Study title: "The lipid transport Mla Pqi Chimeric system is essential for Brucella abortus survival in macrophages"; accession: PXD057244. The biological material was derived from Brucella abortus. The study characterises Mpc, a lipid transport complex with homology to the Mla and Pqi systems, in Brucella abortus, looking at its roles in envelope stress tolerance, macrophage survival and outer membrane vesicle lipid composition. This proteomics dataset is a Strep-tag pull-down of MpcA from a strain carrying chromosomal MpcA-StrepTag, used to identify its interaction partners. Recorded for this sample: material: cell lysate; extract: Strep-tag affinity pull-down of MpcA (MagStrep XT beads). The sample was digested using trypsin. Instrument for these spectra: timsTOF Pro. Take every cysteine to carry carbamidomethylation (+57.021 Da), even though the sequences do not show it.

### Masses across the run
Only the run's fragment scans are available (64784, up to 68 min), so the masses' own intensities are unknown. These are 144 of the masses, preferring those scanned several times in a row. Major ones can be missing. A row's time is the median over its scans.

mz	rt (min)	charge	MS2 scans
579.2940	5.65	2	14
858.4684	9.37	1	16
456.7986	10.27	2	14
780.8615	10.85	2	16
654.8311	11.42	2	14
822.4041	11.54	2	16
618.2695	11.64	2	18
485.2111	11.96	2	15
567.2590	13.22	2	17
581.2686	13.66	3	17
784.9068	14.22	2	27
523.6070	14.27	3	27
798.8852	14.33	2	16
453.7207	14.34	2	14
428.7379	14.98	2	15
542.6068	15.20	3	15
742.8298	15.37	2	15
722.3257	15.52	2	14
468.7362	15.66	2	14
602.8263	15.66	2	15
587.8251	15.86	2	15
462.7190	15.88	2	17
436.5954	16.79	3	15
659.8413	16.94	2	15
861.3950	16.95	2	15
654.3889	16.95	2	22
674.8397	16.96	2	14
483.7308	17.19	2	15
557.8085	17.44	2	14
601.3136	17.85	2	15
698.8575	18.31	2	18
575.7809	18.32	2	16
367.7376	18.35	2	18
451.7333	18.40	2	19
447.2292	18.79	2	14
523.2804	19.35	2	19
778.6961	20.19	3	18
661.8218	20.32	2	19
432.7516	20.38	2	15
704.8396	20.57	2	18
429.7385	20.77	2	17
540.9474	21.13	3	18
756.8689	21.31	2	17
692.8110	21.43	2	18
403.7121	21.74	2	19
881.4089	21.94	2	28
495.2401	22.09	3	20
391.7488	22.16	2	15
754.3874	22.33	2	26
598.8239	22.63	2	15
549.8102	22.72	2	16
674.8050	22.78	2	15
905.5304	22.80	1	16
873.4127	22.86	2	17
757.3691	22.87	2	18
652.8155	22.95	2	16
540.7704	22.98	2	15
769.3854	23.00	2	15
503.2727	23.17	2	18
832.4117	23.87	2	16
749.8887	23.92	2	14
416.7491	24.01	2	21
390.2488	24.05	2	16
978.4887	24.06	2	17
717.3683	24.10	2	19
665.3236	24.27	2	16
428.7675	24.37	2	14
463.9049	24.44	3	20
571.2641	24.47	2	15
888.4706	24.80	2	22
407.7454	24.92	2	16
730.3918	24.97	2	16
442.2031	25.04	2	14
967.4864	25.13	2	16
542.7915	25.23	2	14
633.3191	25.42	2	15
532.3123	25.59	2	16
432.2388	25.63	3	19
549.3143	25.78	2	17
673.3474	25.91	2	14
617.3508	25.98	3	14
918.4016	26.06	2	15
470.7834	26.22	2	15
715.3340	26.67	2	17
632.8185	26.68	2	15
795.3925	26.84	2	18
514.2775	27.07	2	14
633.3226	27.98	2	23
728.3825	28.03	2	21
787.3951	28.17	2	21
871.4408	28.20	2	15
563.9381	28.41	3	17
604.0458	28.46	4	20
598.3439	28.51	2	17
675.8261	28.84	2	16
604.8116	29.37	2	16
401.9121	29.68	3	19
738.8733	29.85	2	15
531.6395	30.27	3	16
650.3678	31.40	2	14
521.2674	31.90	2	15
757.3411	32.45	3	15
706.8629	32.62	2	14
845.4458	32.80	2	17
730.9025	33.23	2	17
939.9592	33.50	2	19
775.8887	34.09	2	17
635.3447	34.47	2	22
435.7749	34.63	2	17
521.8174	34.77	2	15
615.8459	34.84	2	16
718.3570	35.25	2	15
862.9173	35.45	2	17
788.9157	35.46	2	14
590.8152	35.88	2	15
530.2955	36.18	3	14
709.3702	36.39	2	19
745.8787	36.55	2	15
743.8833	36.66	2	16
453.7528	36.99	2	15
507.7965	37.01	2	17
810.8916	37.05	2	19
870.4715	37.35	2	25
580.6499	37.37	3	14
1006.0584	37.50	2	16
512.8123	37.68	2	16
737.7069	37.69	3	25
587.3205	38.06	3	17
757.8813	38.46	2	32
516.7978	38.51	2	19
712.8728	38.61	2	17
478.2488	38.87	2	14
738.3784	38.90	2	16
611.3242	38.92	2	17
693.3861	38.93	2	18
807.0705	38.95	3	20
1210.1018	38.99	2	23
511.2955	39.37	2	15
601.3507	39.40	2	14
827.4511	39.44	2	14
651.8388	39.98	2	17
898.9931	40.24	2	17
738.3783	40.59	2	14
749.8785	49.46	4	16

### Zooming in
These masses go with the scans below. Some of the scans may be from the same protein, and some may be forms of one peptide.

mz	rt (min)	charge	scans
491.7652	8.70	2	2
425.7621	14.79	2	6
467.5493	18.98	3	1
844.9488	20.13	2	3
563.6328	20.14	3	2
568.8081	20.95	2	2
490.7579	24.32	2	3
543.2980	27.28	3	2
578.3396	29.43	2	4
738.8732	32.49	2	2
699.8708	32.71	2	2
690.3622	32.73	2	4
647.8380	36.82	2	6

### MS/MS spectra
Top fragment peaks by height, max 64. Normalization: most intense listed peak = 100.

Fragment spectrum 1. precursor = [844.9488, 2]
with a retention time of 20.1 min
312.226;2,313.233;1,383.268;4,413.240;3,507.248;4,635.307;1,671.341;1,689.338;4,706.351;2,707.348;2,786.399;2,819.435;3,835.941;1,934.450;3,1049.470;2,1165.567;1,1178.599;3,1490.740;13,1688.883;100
Possible sequences: {"VVLAEKDDLAQGTSSR": 0.99}
From: D-erythritol 1-phosphate dehydrogenase (eryB, Q2YIQ2)
Labelled peaks:
312.226;2 b3,313.233;1 ?,383.268;4 b4,413.240;3 internal VLAE,507.248;4 y5,635.307;1 y6,671.341;1 ?,689.338;4 y13++,706.351;2 y7,707.348;2 ?,786.399;2 y15-H2O++,819.435;3 y8,835.941;1 p-H2O++,934.450;3 y9,1049.470;2 y10,1165.567;1 ?,1178.599;3 ?,1490.740;13 y14,1688.883;100 p

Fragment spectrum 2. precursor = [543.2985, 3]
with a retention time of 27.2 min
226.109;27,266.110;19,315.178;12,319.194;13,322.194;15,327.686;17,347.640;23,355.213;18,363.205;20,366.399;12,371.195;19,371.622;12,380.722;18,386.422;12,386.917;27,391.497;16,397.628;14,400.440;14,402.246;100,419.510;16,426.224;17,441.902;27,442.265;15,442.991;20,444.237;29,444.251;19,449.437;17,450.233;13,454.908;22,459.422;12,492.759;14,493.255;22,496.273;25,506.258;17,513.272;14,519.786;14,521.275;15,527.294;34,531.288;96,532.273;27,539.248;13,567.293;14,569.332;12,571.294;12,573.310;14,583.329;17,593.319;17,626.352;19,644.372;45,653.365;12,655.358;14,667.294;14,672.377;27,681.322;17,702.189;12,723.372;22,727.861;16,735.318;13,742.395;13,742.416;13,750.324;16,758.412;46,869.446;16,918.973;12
Possible sequences: {"TKDVVAGAQNLEGLGR": 0.90}
From: D-erythritol 1-phosphate dehydrogenase (eryB, Q2YIQ2)
Labelled peaks:
226.109;27 ?,266.110;19 ?,315.178;12 ?,319.194;13 ?,322.194;15 ?,327.686;17 ?,347.640;23 ?,355.213;18 ?,363.205;20 ?,366.399;12 ?,371.195;19 y7-NH3++,371.622;12 ?,380.722;18 ?,386.422;12 ?,386.917;27 ?,391.497;16 ?,397.628;14 ?,400.440;14 ?,402.246;100 y4,419.510;16 ?,426.224;17 ?,441.902;27 ?,442.265;15 internal KDVV,442.991;20 ?,444.237;29 ?,444.251;19 ?,449.437;17 ?,450.233;13 ?,454.908;22 ?,459.422;12 ?,492.759;14 b10++,493.255;22 ?,496.273;25 ?,506.258;17 ?,513.272;14 ?,519.786;14 ?,521.275;15 ?,527.294;34 ?,531.288;96 y5,532.273;27 ?,539.248;13 ?,567.293;14 ?,569.332;12 ?,571.294;12 ?,573.310;14 ?,583.329;17 ?,593.319;17 ?,626.352;19 ?,644.372;45 y6,653.365;12 b7-H2O,655.358;14 ?,667.294;14 ?,672.377;27 ?,681.322;17 ?,702.189;12 ?,723.372;22 ?,727.861;16 ?,735.318;13 ?,742.395;13 ?,742.416;13 b8,750.324;16 ?,758.412;46 y7,869.446;16 y8-NH3,918.973;12 ?

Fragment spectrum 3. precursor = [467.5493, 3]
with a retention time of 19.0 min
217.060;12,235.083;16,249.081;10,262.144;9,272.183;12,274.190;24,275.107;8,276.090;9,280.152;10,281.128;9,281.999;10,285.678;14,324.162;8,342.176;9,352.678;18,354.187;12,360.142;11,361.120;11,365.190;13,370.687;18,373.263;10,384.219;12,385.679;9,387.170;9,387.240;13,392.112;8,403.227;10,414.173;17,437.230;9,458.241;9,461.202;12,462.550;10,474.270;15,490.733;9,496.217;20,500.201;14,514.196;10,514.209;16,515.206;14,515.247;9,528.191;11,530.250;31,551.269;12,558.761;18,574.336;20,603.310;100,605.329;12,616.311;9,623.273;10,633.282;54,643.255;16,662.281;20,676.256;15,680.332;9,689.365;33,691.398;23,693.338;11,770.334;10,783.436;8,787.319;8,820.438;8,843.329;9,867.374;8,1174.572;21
Possible sequences: {"HFGGDFHEAEVR": 0.99}
From: D-erythritol 1-phosphate dehydrogenase (eryB, Q2YIQ2)
Labelled peaks:
217.060;12 ?,235.083;16 ?,249.081;10 ?,262.144;9 ?,272.183;12 ?,274.190;24 y2,275.107;8 ?,276.090;9 ?,280.152;10 ?,281.128;9 ?,281.999;10 ?,285.678;14 ?,324.162;8 ?,342.176;9 ?,352.678;18 ?,354.187;12 ?,360.142;11 ?,361.120;11 ?,365.190;13 ?,370.687;18 y6++,373.263;10 ?,384.219;12 ?,385.679;9 ?,387.170;9 ?,387.240;13 ?,392.112;8 ?,403.227;10 y3,414.173;17 ?,437.230;9 ?,458.241;9 ?,461.202;12 ?,462.550;10 ?,474.270;15 y4,490.733;9 ?,496.217;20 ?,500.201;14 ?,514.196;10 ?,514.209;16 b5,515.206;14 ?,515.247;9 ?,528.191;11 ?,530.250;31 y9++,551.269;12 ?,558.761;18 y10++,574.336;20 ?,603.310;100 y5,605.329;12 ?,616.311;9 ?,623.273;10 ?,633.282;54 ?,643.255;16 b6-H2O,662.281;20 ?,676.256;15 ?,680.332;9 ?,689.365;33 ?,691.398;23 ?,693.338;11 ?,770.334;10 ?,783.436;8 ?,787.319;8 ?,820.438;8 ?,843.329;9 ?,867.374;8 ?,1174.572;21 ?

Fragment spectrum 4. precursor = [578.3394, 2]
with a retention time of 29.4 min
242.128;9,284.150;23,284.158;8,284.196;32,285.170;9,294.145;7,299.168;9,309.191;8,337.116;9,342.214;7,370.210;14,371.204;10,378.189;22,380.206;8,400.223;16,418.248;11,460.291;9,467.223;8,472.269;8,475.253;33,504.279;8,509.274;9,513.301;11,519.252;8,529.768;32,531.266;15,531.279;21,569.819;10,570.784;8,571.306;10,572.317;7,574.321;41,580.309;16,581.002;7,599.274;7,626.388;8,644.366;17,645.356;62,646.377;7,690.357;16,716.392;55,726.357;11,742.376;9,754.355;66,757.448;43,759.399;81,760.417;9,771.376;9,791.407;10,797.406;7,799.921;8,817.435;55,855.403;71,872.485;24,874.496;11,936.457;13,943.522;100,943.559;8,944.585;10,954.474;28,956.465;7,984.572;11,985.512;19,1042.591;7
Possible sequences: {"LVALNAVGAAEK": 0.99}
From: D-erythritol 1-phosphate dehydrogenase (eryB, Q2YIQ2)
Labelled peaks:
242.128;9 ?,284.150;23 ?,284.158;8 ?,284.196;32 b3,285.170;9 ?,294.145;7 ?,299.168;9 ?,309.191;8 ?,337.116;9 ?,342.214;7 ?,370.210;14 internal ALNA,371.204;10 y8-H2O++,378.189;22 ?,380.206;8 y8++,400.223;16 y4-H2O,418.248;11 ?,460.291;9 ?,467.223;8 ?,472.269;8 y10++,475.253;33 y5,504.279;8 ?,509.274;9 ?,513.301;11 ?,519.252;8 ?,529.768;32 ?,531.266;15 ?,531.279;21 ?,569.819;10 ?,570.784;8 ?,571.306;10 ?,572.317;7 ?,574.321;41 y6,580.309;16 ?,581.002;7 ?,599.274;7 ?,626.388;8 ?,644.366;17 ?,645.356;62 y7,646.377;7 ?,690.357;16 ?,716.392;55 ?,726.357;11 ?,742.376;9 y8-NH3,754.355;66 ?,757.448;43 ?,759.399;81 y8,760.417;9 ?,771.376;9 ?,791.407;10 ?,797.406;7 ?,799.921;8 ?,817.435;55 ?,855.403;71 ?,872.485;24 y9,874.496;11 ?,936.457;13 ?,943.522;100 y10,943.559;8 ?,944.585;10 ?,954.474;28 ?,956.465;7 ?,984.572;11 ?,985.512;19 ?,1042.591;7 y11

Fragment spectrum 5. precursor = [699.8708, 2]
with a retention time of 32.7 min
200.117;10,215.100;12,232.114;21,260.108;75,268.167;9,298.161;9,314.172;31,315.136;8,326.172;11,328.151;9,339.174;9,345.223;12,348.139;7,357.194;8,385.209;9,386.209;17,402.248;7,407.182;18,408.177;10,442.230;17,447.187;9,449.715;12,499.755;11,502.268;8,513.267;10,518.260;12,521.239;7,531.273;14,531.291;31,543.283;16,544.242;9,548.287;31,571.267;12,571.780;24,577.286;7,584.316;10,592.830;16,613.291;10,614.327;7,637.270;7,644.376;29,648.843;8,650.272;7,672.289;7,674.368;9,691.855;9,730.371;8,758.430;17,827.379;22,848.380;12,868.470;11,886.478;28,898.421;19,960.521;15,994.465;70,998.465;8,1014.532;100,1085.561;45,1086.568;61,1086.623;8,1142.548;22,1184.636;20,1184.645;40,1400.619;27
Relative to scan 2, this peptide measures about 229.15 Da lighter. Shared peaks include scan 2's y4, y5, y6 and y7. Shifted by that mass: scan 2's b8 to 513.267 (b6 here).
Possible sequences: {"DVVAGAQNLEGLGR": 0.99}
From: D-erythritol 1-phosphate dehydrogenase (eryB, Q2YIQ2)
Labelled peaks:
200.117;10 ?,215.100;12 b2,232.114;21 ?,260.108;75 ?,268.167;9 ?,298.161;9 ?,314.172;31 b3,315.136;8 ?,326.172;11 ?,328.151;9 ?,339.174;9 ?,345.223;12 y3,348.139;7 ?,357.194;8 ?,385.209;9 b4,386.209;17 ?,402.248;7 y4,407.182;18 ?,408.177;10 ?,442.230;17 b5,447.187;9 ?,449.715;12 ?,499.755;11 ?,502.268;8 ?,513.267;10 b6,518.260;12 ?,521.239;7 ?,531.273;14 ?,531.291;31 y5,543.283;16 y11++,544.242;9 ?,548.287;31 ?,571.267;12 ?,571.780;24 ?,577.286;7 ?,584.316;10 y12-NH3++,592.830;16 y12++,613.291;10 ?,614.327;7 ?,637.270;7 ?,644.376;29 y6,648.843;8 ?,650.272;7 ?,672.289;7 ?,674.368;9 ?,691.855;9 ?,730.371;8 ?,758.430;17 y7,827.379;22 ?,848.380;12 ?,868.470;11 y8-H2O,886.478;28 y8,898.421;19 ?,960.521;15 ?,994.465;70 ?,998.465;8 ?,1014.532;100 y10,1085.561;45 y11,1086.568;61 y11 isotope,1086.623;8 ?,1142.548;22 ?,1184.636;20 y12,1184.645;40 ?,1400.619;27 ?

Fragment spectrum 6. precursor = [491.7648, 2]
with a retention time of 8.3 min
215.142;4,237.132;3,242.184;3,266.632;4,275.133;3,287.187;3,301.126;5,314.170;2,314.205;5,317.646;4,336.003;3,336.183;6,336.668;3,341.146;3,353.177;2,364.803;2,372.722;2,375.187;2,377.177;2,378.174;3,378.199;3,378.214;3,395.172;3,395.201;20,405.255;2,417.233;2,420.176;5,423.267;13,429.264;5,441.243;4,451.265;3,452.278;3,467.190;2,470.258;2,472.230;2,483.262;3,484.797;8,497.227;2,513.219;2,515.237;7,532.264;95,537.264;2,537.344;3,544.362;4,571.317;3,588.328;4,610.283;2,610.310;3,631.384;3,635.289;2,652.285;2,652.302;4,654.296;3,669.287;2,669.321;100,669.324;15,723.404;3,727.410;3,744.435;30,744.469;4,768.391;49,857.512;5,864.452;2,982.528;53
Possible sequences: {"TLVHHYGR": 0.99}
From: D-erythritol 1-phosphate dehydrogenase (eryB, Q2YIQ2)
Labelled peaks:
215.142;4 b2,237.132;3 ?,242.184;3 ?,266.632;4 y4++,275.133;3 ?,287.187;3 ?,301.126;5 ?,314.170;2 ?,314.205;5 b3,317.646;4 ?,336.003;3 ?,336.183;6 ?,336.668;3 ?,341.146;3 ?,353.177;2 ?,364.803;2 ?,372.722;2 ?,375.187;2 ?,377.177;2 ?,378.174;3 y3-NH3,378.199;3 ?,378.214;3 ?,395.172;3 ?,395.201;20 y3,405.255;2 ?,417.233;2 ?,420.176;5 ?,423.267;13 ?,429.264;5 ?,441.243;4 y7++,451.265;3 b4,452.278;3 ?,467.190;2 ?,470.258;2 ?,472.230;2 ?,483.262;3 ?,484.797;8 ?,497.227;2 ?,513.219;2 ?,515.237;7 y4-NH3,532.264;95 y4,537.264;2 ?,537.344;3 ?,544.362;4 ?,571.317;3 ?,588.328;4 b5,610.283;2 ?,610.310;3 ?,631.384;3 ?,635.289;2 ?,652.285;2 ?,652.302;4 y5-NH3,654.296;3 ?,669.287;2 ?,669.321;100 y5,669.324;15 ?,723.404;3 ?,727.410;3 ?,744.435;30 ?,744.469;4 ?,768.391;49 y6,857.512;5 ?,864.452;2 y7-NH3,982.528;53 p

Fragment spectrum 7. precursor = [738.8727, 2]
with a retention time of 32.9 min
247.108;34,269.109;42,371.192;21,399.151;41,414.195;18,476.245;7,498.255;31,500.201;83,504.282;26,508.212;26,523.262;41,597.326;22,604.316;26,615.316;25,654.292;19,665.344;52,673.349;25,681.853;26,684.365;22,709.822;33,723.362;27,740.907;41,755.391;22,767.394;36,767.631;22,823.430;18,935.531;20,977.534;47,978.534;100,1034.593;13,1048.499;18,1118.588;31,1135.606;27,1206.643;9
Possible sequences: {"DPEGTPILDQYTK": 0.90}
From: D-erythritol 1-phosphate dehydrogenase (eryB, Q2YIQ2)
Labelled peaks:
247.108;34 ?,269.109;42 ?,371.192;21 ?,399.151;41 b4,414.195;18 ?,476.245;7 ?,498.255;31 ?,500.201;83 b5,504.282;26 ?,508.212;26 ?,523.262;41 ?,597.326;22 ?,604.316;26 ?,615.316;25 ?,654.292;19 ?,665.344;52 ?,673.349;25 ?,681.853;26 ?,684.365;22 ?,709.822;33 ?,723.362;27 ?,740.907;41 ?,755.391;22 ?,767.394;36 y6,767.631;22 ?,823.430;18 b8,935.531;20 ?,977.534;47 y8,978.534;100 ?,1034.593;13 ?,1048.499;18 b10-H2O,1118.588;31 y10-NH3,1135.606;27 y10,1206.643;9 ?

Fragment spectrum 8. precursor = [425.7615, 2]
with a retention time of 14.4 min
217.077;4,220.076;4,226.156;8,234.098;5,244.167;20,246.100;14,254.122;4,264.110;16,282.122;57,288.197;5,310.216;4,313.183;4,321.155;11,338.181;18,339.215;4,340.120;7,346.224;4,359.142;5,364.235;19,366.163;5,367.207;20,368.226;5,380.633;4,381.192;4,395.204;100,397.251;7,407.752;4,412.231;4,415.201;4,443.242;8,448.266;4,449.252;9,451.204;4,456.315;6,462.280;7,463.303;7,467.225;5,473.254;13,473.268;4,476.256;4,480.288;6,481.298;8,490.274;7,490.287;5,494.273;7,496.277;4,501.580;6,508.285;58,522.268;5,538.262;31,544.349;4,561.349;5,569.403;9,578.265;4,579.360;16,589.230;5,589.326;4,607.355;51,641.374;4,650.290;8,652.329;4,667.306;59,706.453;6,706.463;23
Possible sequences: {"GSHIIVPK": 0.99}
From: D-erythritol 1-phosphate dehydrogenase (eryB, Q2YIQ2)
Labelled peaks:
217.077;4 ?,220.076;4 ?,226.156;8 y2-H2O,234.098;5 ?,244.167;20 y2,246.100;14 ?,254.122;4 a3,264.110;16 b3-H2O,282.122;57 b3,288.197;5 ?,310.216;4 ?,313.183;4 ?,321.155;11 ?,338.181;18 internal SHI,339.215;4 ?,340.120;7 ?,346.224;4 ?,359.142;5 ?,364.235;19 internal HII,366.163;5 ?,367.207;20 a4,368.226;5 ?,380.633;4 ?,381.192;4 ?,395.204;100 b4,397.251;7 y7++,407.752;4 ?,412.231;4 ?,415.201;4 ?,443.242;8 ?,448.266;4 ?,449.252;9 ?,451.204;4 ?,456.315;6 y4,462.280;7 ?,463.303;7 internal HIIV,467.225;5 ?,473.254;13 ?,473.268;4 ?,476.256;4 ?,480.288;6 ?,481.298;8 ?,490.274;7 b5-H2O,490.287;5 ?,494.273;7 ?,496.277;4 ?,501.580;6 ?,508.285;58 b5,522.268;5 ?,538.262;31 ?,544.349;4 ?,561.349;5 ?,569.403;9 y5,578.265;4 ?,579.360;16 a6,589.230;5 ?,589.326;4 ?,607.355;51 b6,641.374;4 ?,650.290;8 ?,652.329;4 ?,667.306;59 ?,706.453;6 ?,706.463;23 y6

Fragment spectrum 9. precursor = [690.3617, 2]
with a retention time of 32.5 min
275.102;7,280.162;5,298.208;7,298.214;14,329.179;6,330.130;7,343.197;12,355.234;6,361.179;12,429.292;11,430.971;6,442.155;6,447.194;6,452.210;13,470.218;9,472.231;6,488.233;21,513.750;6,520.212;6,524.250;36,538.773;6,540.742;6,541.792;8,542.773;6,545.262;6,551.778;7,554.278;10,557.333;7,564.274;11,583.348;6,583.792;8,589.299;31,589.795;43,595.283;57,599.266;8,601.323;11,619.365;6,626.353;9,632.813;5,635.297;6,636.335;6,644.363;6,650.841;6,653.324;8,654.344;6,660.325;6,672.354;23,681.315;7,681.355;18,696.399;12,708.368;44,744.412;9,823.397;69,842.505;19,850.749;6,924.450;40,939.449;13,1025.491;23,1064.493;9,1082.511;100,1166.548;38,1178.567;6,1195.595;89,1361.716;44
Possible sequences: {"ALIGTTDIAYEGR": 0.99}
From: D-erythritol 1-phosphate dehydrogenase (eryB, Q2YIQ2)
Labelled peaks:
275.102;7 ?,280.162;5 ?,298.208;7 ?,298.214;14 b3,329.179;6 ?,330.130;7 ?,343.197;12 ?,355.234;6 b4,361.179;12 y3,429.292;11 ?,430.971;6 ?,442.155;6 ?,447.194;6 ?,452.210;13 ?,470.218;9 ?,472.231;6 ?,488.233;21 ?,513.750;6 ?,520.212;6 ?,524.250;36 y4,538.773;6 ?,540.742;6 ?,541.792;8 ?,542.773;6 ?,545.262;6 ?,551.778;7 ?,554.278;10 ?,557.333;7 b6,564.274;11 ?,583.348;6 ?,583.792;8 ?,589.299;31 y11-H2O++,589.795;43 y11-NH3++,595.283;57 y5,599.266;8 ?,601.323;11 ?,619.365;6 ?,626.353;9 ?,632.813;5 ?,635.297;6 ?,636.335;6 ?,644.363;6 a7,650.841;6 ?,653.324;8 ?,654.344;6 b7-H2O,660.325;6 ?,672.354;23 b7,681.315;7 ?,681.355;18 p-H2O++,696.399;12 ?,708.368;44 y6,744.412;9 ?,823.397;69 y7,842.505;19 ?,850.749;6 ?,924.450;40 y8,939.449;13 ?,1025.491;23 y9,1064.493;9 y10-H2O,1082.511;100 y10,1166.548;38 ?,1178.567;6 y11-NH3,1195.595;89 y11,1361.716;44 ?

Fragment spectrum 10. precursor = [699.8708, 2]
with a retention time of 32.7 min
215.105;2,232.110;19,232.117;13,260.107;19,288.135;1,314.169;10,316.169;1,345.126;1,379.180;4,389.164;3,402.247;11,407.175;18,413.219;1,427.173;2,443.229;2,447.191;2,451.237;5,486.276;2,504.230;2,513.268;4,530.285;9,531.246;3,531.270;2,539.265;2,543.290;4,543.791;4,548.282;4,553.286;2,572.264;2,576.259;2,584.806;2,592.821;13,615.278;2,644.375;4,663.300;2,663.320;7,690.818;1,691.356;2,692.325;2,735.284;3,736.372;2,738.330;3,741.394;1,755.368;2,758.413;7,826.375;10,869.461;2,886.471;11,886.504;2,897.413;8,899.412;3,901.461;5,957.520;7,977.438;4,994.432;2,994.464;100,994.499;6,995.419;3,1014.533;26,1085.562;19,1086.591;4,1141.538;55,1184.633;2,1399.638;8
The same precursor as scan 5 and at about the same time. Shared peaks include that scan's y6, y7, y8, y10, y11, y11++, y12 and y12++.
Possible sequences: {"DVVAGAQNLEGLGR": 0.99}
From: D-erythritol 1-phosphate dehydrogenase (eryB, Q2YIQ2)
Labelled peaks:
215.105;2 b2,232.110;19 ?,232.117;13 ?,260.107;19 ?,288.135;1 ?,314.169;10 b3,316.169;1 ?,345.126;1 ?,379.180;4 ?,389.164;3 ?,402.247;11 y4,407.175;18 ?,413.219;1 ?,427.173;2 ?,443.229;2 ?,447.191;2 ?,451.237;5 ?,486.276;2 ?,504.230;2 ?,513.268;4 b6,530.285;9 ?,531.246;3 ?,531.270;2 ?,539.265;2 ?,543.290;4 y11++,543.791;4 y11++ isotope,548.282;4 ?,553.286;2 ?,572.264;2 ?,576.259;2 ?,584.806;2 ?,592.821;13 y12++,615.278;2 ?,644.375;4 y6,663.300;2 ?,663.320;7 ?,690.818;1 ?,691.356;2 p-NH3++,692.325;2 ?,735.284;3 ?,736.372;2 ?,738.330;3 b8-NH3,741.394;1 y7-NH3,755.368;2 b8,758.413;7 y7,826.375;10 ?,869.461;2 y8-NH3,886.471;11 y8,886.504;2 ?,897.413;8 ?,899.412;3 ?,901.461;5 ?,957.520;7 y9,977.438;4 ?,994.432;2 ?,994.464;100 ?,994.499;6 ?,995.419;3 ?,1014.533;26 y10,1085.562;19 y11,1086.591;4 ?,1141.538;55 ?,1184.633;2 y12,1399.638;8 ?
Apparently also in the isolation window: CVFPAYDQCIK, charge 2, m/z 700.82; its peaks: b2 260.107, b3 407.175, b4 504.230, y4 548.282, y6 826.375, y7 897.413, y8 994.464, y9 1141.538

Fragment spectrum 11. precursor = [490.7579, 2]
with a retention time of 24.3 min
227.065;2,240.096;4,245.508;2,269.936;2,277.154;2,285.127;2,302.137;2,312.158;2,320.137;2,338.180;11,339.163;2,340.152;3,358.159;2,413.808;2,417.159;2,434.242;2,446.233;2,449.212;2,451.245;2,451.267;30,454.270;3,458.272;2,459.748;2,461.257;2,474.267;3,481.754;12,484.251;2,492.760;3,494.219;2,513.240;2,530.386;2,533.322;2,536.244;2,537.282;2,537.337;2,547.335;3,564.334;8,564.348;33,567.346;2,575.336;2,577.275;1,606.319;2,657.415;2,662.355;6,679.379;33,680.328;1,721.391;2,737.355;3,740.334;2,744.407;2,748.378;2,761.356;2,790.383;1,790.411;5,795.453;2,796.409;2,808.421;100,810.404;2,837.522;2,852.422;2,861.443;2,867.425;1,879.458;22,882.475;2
Possible sequences: {"TAEDILYR": 0.99}
From: D-erythritol 1-phosphate dehydrogenase (eryB, Q2YIQ2)
Labelled peaks:
227.065;2 ?,240.096;4 ?,245.508;2 ?,269.936;2 ?,277.154;2 internal LY,285.127;2 ?,302.137;2 b3,312.158;2 ?,320.137;2 ?,338.180;11 y2,339.163;2 ?,340.152;3 internal EDI-H2O,358.159;2 internal EDI,413.808;2 ?,417.159;2 b4,434.242;2 y3-NH3,446.233;2 ?,449.212;2 ?,451.245;2 ?,451.267;30 y3,454.270;3 ?,458.272;2 ?,459.748;2 ?,461.257;2 ?,474.267;3 ?,481.754;12 p-H2O++,484.251;2 ?,492.760;3 ?,494.219;2 ?,513.240;2 ?,530.386;2 ?,533.322;2 ?,536.244;2 ?,537.282;2 ?,537.337;2 ?,547.335;3 ?,564.334;8 ?,564.348;33 y4,567.346;2 ?,575.336;2 ?,577.275;1 ?,606.319;2 ?,657.415;2 ?,662.355;6 y5-NH3,679.379;33 y5,680.328;1 ?,721.391;2 ?,737.355;3 ?,740.334;2 ?,744.407;2 ?,748.378;2 ?,761.356;2 ?,790.383;1 ?,790.411;5 y6-H2O,795.453;2 ?,796.409;2 ?,808.421;100 y6,810.404;2 ?,837.522;2 ?,852.422;2 ?,861.443;2 y7-H2O,867.425;1 ?,879.458;22 y7,882.475;2 ?

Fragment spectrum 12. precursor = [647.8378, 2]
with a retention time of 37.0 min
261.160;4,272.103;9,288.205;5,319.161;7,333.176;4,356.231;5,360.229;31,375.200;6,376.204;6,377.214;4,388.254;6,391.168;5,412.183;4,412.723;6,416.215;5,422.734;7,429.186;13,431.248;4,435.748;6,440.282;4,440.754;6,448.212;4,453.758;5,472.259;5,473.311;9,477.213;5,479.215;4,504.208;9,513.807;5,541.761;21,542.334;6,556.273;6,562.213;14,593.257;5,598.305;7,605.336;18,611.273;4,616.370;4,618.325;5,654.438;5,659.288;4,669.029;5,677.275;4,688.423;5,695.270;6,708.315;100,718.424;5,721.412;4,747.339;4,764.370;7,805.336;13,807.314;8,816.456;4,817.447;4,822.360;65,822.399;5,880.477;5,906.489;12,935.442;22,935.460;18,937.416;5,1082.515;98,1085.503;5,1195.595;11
Possible sequences: {"VIFINPYEGDK": 0.99}
From: D-erythritol 1-phosphate dehydrogenase (eryB, Q2YIQ2)
Labelled peaks:
261.160;4 internal IF,272.103;9 ?,288.205;5 ?,319.161;7 y3,333.176;4 ?,356.231;5 ?,360.229;31 b3,375.200;6 internal FIN,376.204;6 ?,377.214;4 ?,388.254;6 ?,391.168;5 ?,412.183;4 ?,412.723;6 ?,416.215;5 ?,422.734;7 ?,429.186;13 ?,431.248;4 ?,435.748;6 ?,440.282;4 ?,440.754;6 ?,448.212;4 y4,453.758;5 ?,472.259;5 internal FINP,473.311;9 b4,477.213;5 ?,479.215;4 ?,504.208;9 internal NPYE,513.807;5 ?,541.761;21 y9++,542.334;6 ?,556.273;6 ?,562.213;14 internal PYEGD,593.257;5 y5-H2O,598.305;7 y10++,605.336;18 ?,611.273;4 y5,616.370;4 ?,618.325;5 ?,654.438;5 ?,659.288;4 ?,669.029;5 ?,677.275;4 ?,688.423;5 ?,695.270;6 ?,708.315;100 y6,718.424;5 ?,721.412;4 ?,747.339;4 ?,764.370;7 ?,805.336;13 y7-NH3,807.314;8 ?,816.456;4 ?,817.447;4 ?,822.360;65 y7,822.399;5 ?,880.477;5 ?,906.489;12 ?,935.442;22 y8,935.460;18 ?,937.416;5 ?,1082.515;98 y9,1085.503;5 ?,1195.595;11 y10

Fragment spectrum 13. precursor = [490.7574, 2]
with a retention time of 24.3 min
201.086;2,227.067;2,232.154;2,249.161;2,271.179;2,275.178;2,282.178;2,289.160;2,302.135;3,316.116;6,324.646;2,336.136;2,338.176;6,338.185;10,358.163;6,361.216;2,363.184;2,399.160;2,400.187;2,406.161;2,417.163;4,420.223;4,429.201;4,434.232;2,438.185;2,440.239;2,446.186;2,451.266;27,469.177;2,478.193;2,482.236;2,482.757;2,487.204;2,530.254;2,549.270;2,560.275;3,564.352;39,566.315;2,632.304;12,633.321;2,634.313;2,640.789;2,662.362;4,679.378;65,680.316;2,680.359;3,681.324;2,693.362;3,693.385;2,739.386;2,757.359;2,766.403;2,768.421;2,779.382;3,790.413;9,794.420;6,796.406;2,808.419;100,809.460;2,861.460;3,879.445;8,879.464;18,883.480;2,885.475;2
Same precursor as scan 11 and at about the same time. Shared peaks include scan 11's b3, b4, y2, y3, y4, y5, y6 and y7.
Possible sequences: {"TAEDILYR": 0.99}
From: D-erythritol 1-phosphate dehydrogenase (eryB, Q2YIQ2)
Labelled peaks:
201.086;2 internal AE,227.067;2 ?,232.154;2 ?,249.161;2 ?,271.179;2 ?,275.178;2 ?,282.178;2 ?,289.160;2 ?,302.135;3 b3,316.116;6 internal AED,324.646;2 ?,336.136;2 ?,338.176;6 ?,338.185;10 y2,358.163;6 internal EDI,361.216;2 ?,363.184;2 ?,399.160;2 ?,400.187;2 ?,406.161;2 ?,417.163;4 b4,420.223;4 ?,429.201;4 internal AEDI,434.232;2 y3-NH3,438.185;2 ?,440.239;2 y7++,446.186;2 ?,451.266;27 y3,469.177;2 ?,478.193;2 ?,482.236;2 p-NH3++,482.757;2 ?,487.204;2 ?,530.254;2 b5,549.270;2 ?,560.275;3 ?,564.352;39 y4,566.315;2 ?,632.304;12 ?,633.321;2 ?,634.313;2 ?,640.789;2 ?,662.362;4 y5-NH3,679.378;65 y5,680.316;2 ?,680.359;3 ?,681.324;2 ?,693.362;3 ?,693.385;2 ?,739.386;2 ?,757.359;2 ?,766.403;2 ?,768.421;2 ?,779.382;3 ?,790.413;9 y6-H2O,794.420;6 ?,796.406;2 ?,808.419;100 y6,809.460;2 ?,861.460;3 y7-H2O,879.445;8 ?,879.464;18 y7,883.480;2 ?,885.475;2 ?

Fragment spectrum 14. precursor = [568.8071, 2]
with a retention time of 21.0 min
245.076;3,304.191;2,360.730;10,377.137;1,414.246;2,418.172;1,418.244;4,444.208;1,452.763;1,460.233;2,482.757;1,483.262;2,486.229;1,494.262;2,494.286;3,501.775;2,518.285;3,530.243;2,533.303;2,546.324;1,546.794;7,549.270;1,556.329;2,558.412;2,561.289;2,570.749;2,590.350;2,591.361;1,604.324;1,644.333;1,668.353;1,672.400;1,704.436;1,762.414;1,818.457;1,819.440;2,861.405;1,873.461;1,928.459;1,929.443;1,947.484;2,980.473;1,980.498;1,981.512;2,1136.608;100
Compared with scan 13, this peptide measures about 156.10 Da heavier. The peaks in common include scan 13's b5. Moved by the same mass, divided by the ion's charge: scan 13's y2 to 494.286 (y3 here), y7++ to 518.285 (y8++ here).
Possible sequences: {"TAEDILYRR": 0.95}
From: D-erythritol 1-phosphate dehydrogenase (eryB, Q2YIQ2)
Labelled peaks:
245.076;3 ?,304.191;2 y4++,360.730;10 y5++,377.137;1 ?,414.246;2 ?,418.172;1 ?,418.244;4 y6++,444.208;1 ?,452.763;1 ?,460.233;2 ?,482.757;1 ?,483.262;2 ?,486.229;1 ?,494.262;2 ?,494.286;3 y3,501.775;2 ?,518.285;3 y8++,530.243;2 b5,533.303;2 ?,546.324;1 ?,546.794;7 ?,549.270;1 ?,556.329;2 ?,558.412;2 ?,561.289;2 ?,570.749;2 ?,590.350;2 y4-NH3,591.361;1 ?,604.324;1 ?,644.333;1 ?,668.353;1 ?,672.400;1 ?,704.436;1 ?,762.414;1 ?,818.457;1 y6-NH3,819.440;2 ?,861.405;1 ?,873.461;1 ?,928.459;1 ?,929.443;1 ?,947.484;2 ?,980.473;1 ?,980.498;1 ?,981.512;2 ?,1136.608;100 p

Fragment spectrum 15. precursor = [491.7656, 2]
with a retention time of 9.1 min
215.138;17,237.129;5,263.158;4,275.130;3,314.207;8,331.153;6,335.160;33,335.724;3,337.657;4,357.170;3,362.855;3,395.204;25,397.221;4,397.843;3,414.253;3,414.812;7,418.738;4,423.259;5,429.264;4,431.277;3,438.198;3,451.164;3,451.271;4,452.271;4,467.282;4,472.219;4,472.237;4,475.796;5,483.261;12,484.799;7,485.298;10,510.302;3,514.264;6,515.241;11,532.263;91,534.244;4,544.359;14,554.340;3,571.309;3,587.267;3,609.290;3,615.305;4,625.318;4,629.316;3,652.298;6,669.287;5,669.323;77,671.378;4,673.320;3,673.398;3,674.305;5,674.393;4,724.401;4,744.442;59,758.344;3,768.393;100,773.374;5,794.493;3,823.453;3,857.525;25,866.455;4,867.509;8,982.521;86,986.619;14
The same precursor as scan 6. Shared peaks include scan 6's b2, b3, b4, y3, y4, y5 and y6.
Possible sequences: {"TLVHHYGR": 0.98}
From: D-erythritol 1-phosphate dehydrogenase (eryB, Q2YIQ2)
Labelled peaks:
215.138;17 b2,237.129;5 ?,263.158;4 ?,275.130;3 ?,314.207;8 b3,331.153;6 ?,335.160;33 y5++,335.724;3 ?,337.657;4 ?,357.170;3 ?,362.855;3 ?,395.204;25 y3,397.221;4 ?,397.843;3 ?,414.253;3 ?,414.812;7 ?,418.738;4 ?,423.259;5 ?,429.264;4 ?,431.277;3 ?,438.198;3 ?,451.164;3 ?,451.271;4 b4,452.271;4 ?,467.282;4 ?,472.219;4 ?,472.237;4 ?,475.796;5 ?,483.261;12 ?,484.799;7 ?,485.298;10 ?,510.302;3 ?,514.264;6 ?,515.241;11 y4-NH3,532.263;91 y4,534.244;4 ?,544.359;14 ?,554.340;3 ?,571.309;3 ?,587.267;3 ?,609.290;3 ?,615.305;4 ?,625.318;4 ?,629.316;3 ?,652.298;6 y5-NH3,669.287;5 ?,669.323;77 y5,671.378;4 ?,673.320;3 ?,673.398;3 ?,674.305;5 ?,674.393;4 ?,724.401;4 ?,744.442;59 ?,758.344;3 ?,768.393;100 y6,773.374;5 ?,794.493;3 ?,823.453;3 ?,857.525;25 ?,866.455;4 ?,867.509;8 ?,982.521;86 p,986.619;14 ?

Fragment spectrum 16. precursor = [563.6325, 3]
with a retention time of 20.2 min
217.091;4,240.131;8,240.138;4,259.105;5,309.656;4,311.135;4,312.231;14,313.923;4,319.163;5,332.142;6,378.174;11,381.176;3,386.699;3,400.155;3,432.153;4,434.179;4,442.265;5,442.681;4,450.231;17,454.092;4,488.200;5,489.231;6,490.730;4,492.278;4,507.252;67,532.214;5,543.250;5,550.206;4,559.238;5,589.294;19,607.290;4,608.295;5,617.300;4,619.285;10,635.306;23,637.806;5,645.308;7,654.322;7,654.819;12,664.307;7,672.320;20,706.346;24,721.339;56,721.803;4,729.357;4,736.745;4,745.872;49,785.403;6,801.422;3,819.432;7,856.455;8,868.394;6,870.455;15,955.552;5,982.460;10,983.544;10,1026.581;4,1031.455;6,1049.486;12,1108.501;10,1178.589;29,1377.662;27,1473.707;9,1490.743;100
Same neutral mass as scan 1, at another charge and at about the same time. Shared peaks include that scan's b3, y5, y6, y7, y8, y10 and y14.
Possible sequences: {"VVLAEKDDLAQGTSSR": 0.99}
From: D-erythritol 1-phosphate dehydrogenase (eryB, Q2YIQ2)
Labelled peaks:
217.091;4 ?,240.131;8 ?,240.138;4 ?,259.105;5 ?,309.656;4 ?,311.135;4 ?,312.231;14 b3,313.923;4 ?,319.163;5 ?,332.142;6 ?,378.174;11 ?,381.176;3 ?,386.699;3 ?,400.155;3 ?,432.153;4 ?,434.179;4 ?,442.265;5 internal LAEK,442.681;4 ?,450.231;17 y4,454.092;4 ?,488.200;5 internal EKDD,489.231;6 ?,490.730;4 ?,492.278;4 b9++,507.252;67 y5,532.214;5 ?,543.250;5 ?,550.206;4 ?,559.238;5 ?,589.294;19 y11++,607.290;4 ?,608.295;5 ?,617.300;4 y6-H2O,619.285;10 ?,635.306;23 y6,637.806;5 ?,645.308;7 y12-NH3++,654.322;7 ?,654.819;12 ?,664.307;7 ?,672.320;20 ?,706.346;24 y7,721.339;56 ?,721.803;4 ?,729.357;4 ?,736.745;4 ?,745.872;49 y14++,785.403;6 ?,801.422;3 y8-H2O,819.432;7 y8,856.455;8 ?,868.394;6 ?,870.455;15 b8,955.552;5 a9,982.460;10 ?,983.544;10 b9,1026.581;4 ?,1031.455;6 ?,1049.486;12 y10,1108.501;10 ?,1178.589;29 ?,1377.662;27 y13,1473.707;9 y14-NH3,1490.743;100 y14

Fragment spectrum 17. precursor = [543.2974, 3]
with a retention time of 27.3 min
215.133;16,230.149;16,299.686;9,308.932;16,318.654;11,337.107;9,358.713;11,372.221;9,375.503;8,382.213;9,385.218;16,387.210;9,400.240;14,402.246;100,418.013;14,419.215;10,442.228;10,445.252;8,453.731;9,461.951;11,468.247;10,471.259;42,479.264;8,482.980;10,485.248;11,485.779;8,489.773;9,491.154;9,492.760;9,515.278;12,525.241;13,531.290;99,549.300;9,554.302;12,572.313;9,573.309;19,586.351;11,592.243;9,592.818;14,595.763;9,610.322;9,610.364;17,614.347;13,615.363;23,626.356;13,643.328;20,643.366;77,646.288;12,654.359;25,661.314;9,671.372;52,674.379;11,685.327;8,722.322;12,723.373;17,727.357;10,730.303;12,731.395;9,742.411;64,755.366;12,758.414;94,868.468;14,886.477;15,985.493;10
The same precursor as scan 2 and at about the same time. Recurring here: that scan's b8, b10++, y4, y5 and y7.
Possible sequences: {"TKDVVAGAQNLEGLGR": 0.99}
From: D-erythritol 1-phosphate dehydrogenase (eryB, Q2YIQ2)
Labelled peaks:
215.133;16 ?,230.149;16 b2,299.686;9 ?,308.932;16 ?,318.654;11 ?,337.107;9 ?,358.713;11 ?,372.221;9 ?,375.503;8 ?,382.213;9 ?,385.218;16 y4-NH3,387.210;9 ?,400.240;14 ?,402.246;100 y4,418.013;14 ?,419.215;10 ?,442.228;10 ?,445.252;8 ?,453.731;9 ?,461.951;11 ?,468.247;10 ?,471.259;42 ?,479.264;8 y9++,482.980;10 ?,485.248;11 ?,485.779;8 ?,489.773;9 ?,491.154;9 ?,492.760;9 b10++,515.278;12 ?,525.241;13 ?,531.290;99 y5,549.300;9 b11++,554.302;12 ?,572.313;9 ?,573.309;19 ?,586.351;11 a6,592.243;9 ?,592.818;14 y12++,595.763;9 ?,610.322;9 ?,610.364;17 ?,614.347;13 b6,615.363;23 ?,626.356;13 y6-H2O,643.328;20 ?,643.366;77 ?,646.288;12 ?,654.359;25 ?,661.314;9 ?,671.372;52 b7,674.379;11 ?,685.327;8 ?,722.322;12 ?,723.373;17 ?,727.357;10 ?,730.303;12 ?,731.395;9 ?,742.411;64 b8,755.366;12 ?,758.414;94 y7,868.468;14 y8-H2O,886.477;15 y8,985.493;10 ?

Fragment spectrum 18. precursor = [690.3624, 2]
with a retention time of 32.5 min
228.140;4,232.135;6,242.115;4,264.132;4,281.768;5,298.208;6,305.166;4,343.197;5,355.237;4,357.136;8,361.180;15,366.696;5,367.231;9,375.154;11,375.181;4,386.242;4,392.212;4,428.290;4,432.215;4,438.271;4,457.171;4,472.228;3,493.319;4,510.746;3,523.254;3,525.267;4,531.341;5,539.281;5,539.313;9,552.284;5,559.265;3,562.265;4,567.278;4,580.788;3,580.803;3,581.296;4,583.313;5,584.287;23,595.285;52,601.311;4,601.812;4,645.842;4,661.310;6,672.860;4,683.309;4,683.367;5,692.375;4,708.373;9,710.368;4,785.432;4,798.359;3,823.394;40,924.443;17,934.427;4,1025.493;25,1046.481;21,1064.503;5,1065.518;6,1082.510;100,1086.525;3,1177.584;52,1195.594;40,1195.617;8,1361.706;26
The same precursor as scan 9 and at about the same time. Shared peaks include that scan's y3, y5, y6, y7, y8, y9, y10 and y11.
Possible sequences: {"ALIGTTDIAYEGR": 0.98}
From: D-erythritol 1-phosphate dehydrogenase (eryB, Q2YIQ2)
Labelled peaks:
228.140;4 ?,232.135;6 ?,242.115;4 ?,264.132;4 ?,281.768;5 ?,298.208;6 b3,305.166;4 ?,343.197;5 ?,355.237;4 b4,357.136;8 ?,361.180;15 y3,366.696;5 ?,367.231;9 ?,375.154;11 internal GTTD,375.181;4 ?,386.242;4 ?,392.212;4 ?,428.290;4 ?,432.215;4 ?,438.271;4 b5-H2O,457.171;4 ?,472.228;3 ?,493.319;4 ?,510.746;3 ?,523.254;3 ?,525.267;4 ?,531.341;5 ?,539.281;5 ?,539.313;9 b6-H2O,552.284;5 ?,559.265;3 ?,562.265;4 ?,567.278;4 ?,580.788;3 ?,580.803;3 ?,581.296;4 ?,583.313;5 ?,584.287;23 ?,595.285;52 y5,601.311;4 ?,601.812;4 ?,645.842;4 y12-H2O++,661.310;6 ?,672.860;4 ?,683.309;4 ?,683.367;5 ?,692.375;4 ?,708.373;9 y6,710.368;4 ?,785.432;4 b8,798.359;3 ?,823.394;40 y7,924.443;17 y8,934.427;4 ?,1025.493;25 y9,1046.481;21 ?,1064.503;5 y10-H2O,1065.518;6 ?,1082.510;100 y10,1086.525;3 ?,1177.584;52 y11-H2O,1195.594;40 y11,1195.617;8 ?,1361.706;26 ?

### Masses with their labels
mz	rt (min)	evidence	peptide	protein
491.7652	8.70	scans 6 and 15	TLVHHYGR	eryB
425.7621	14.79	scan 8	GSHIIVPK	eryB
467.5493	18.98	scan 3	HFGGDFHEAEVR	eryB
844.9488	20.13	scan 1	VVLAEKDDLAQGTSSR	eryB
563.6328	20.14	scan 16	VVLAEKDDLAQGTSSR	eryB
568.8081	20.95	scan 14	TAEDILYRR	eryB
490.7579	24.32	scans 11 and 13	TAEDILYR	eryB
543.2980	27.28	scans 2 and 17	TKDVVAGAQNLEGLGR	eryB
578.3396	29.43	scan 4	LVALNAVGAAEK	eryB
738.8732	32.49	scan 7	DPEGTPILDQYTK	eryB
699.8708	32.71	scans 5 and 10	DVVAGAQNLEGLGR	eryB
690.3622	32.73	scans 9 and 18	ALIGTTDIAYEGR	eryB
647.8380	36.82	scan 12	VIFINPYEGDK	eryB

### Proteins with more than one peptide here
- Scans 1, 2, 3, 4, 5, 6, 7, 8, 9, 10, 11, 12, 13, 14, 15, 16, 17 and 18: 12 peptides of D-erythritol 1-phosphate dehydrogenase (eryB, Q2YIQ2). These scans cover residues 32-47, 131-143, 157-168, 237-244, 261-284, 418-425, 431-458 and 468-476 of its 502 residues.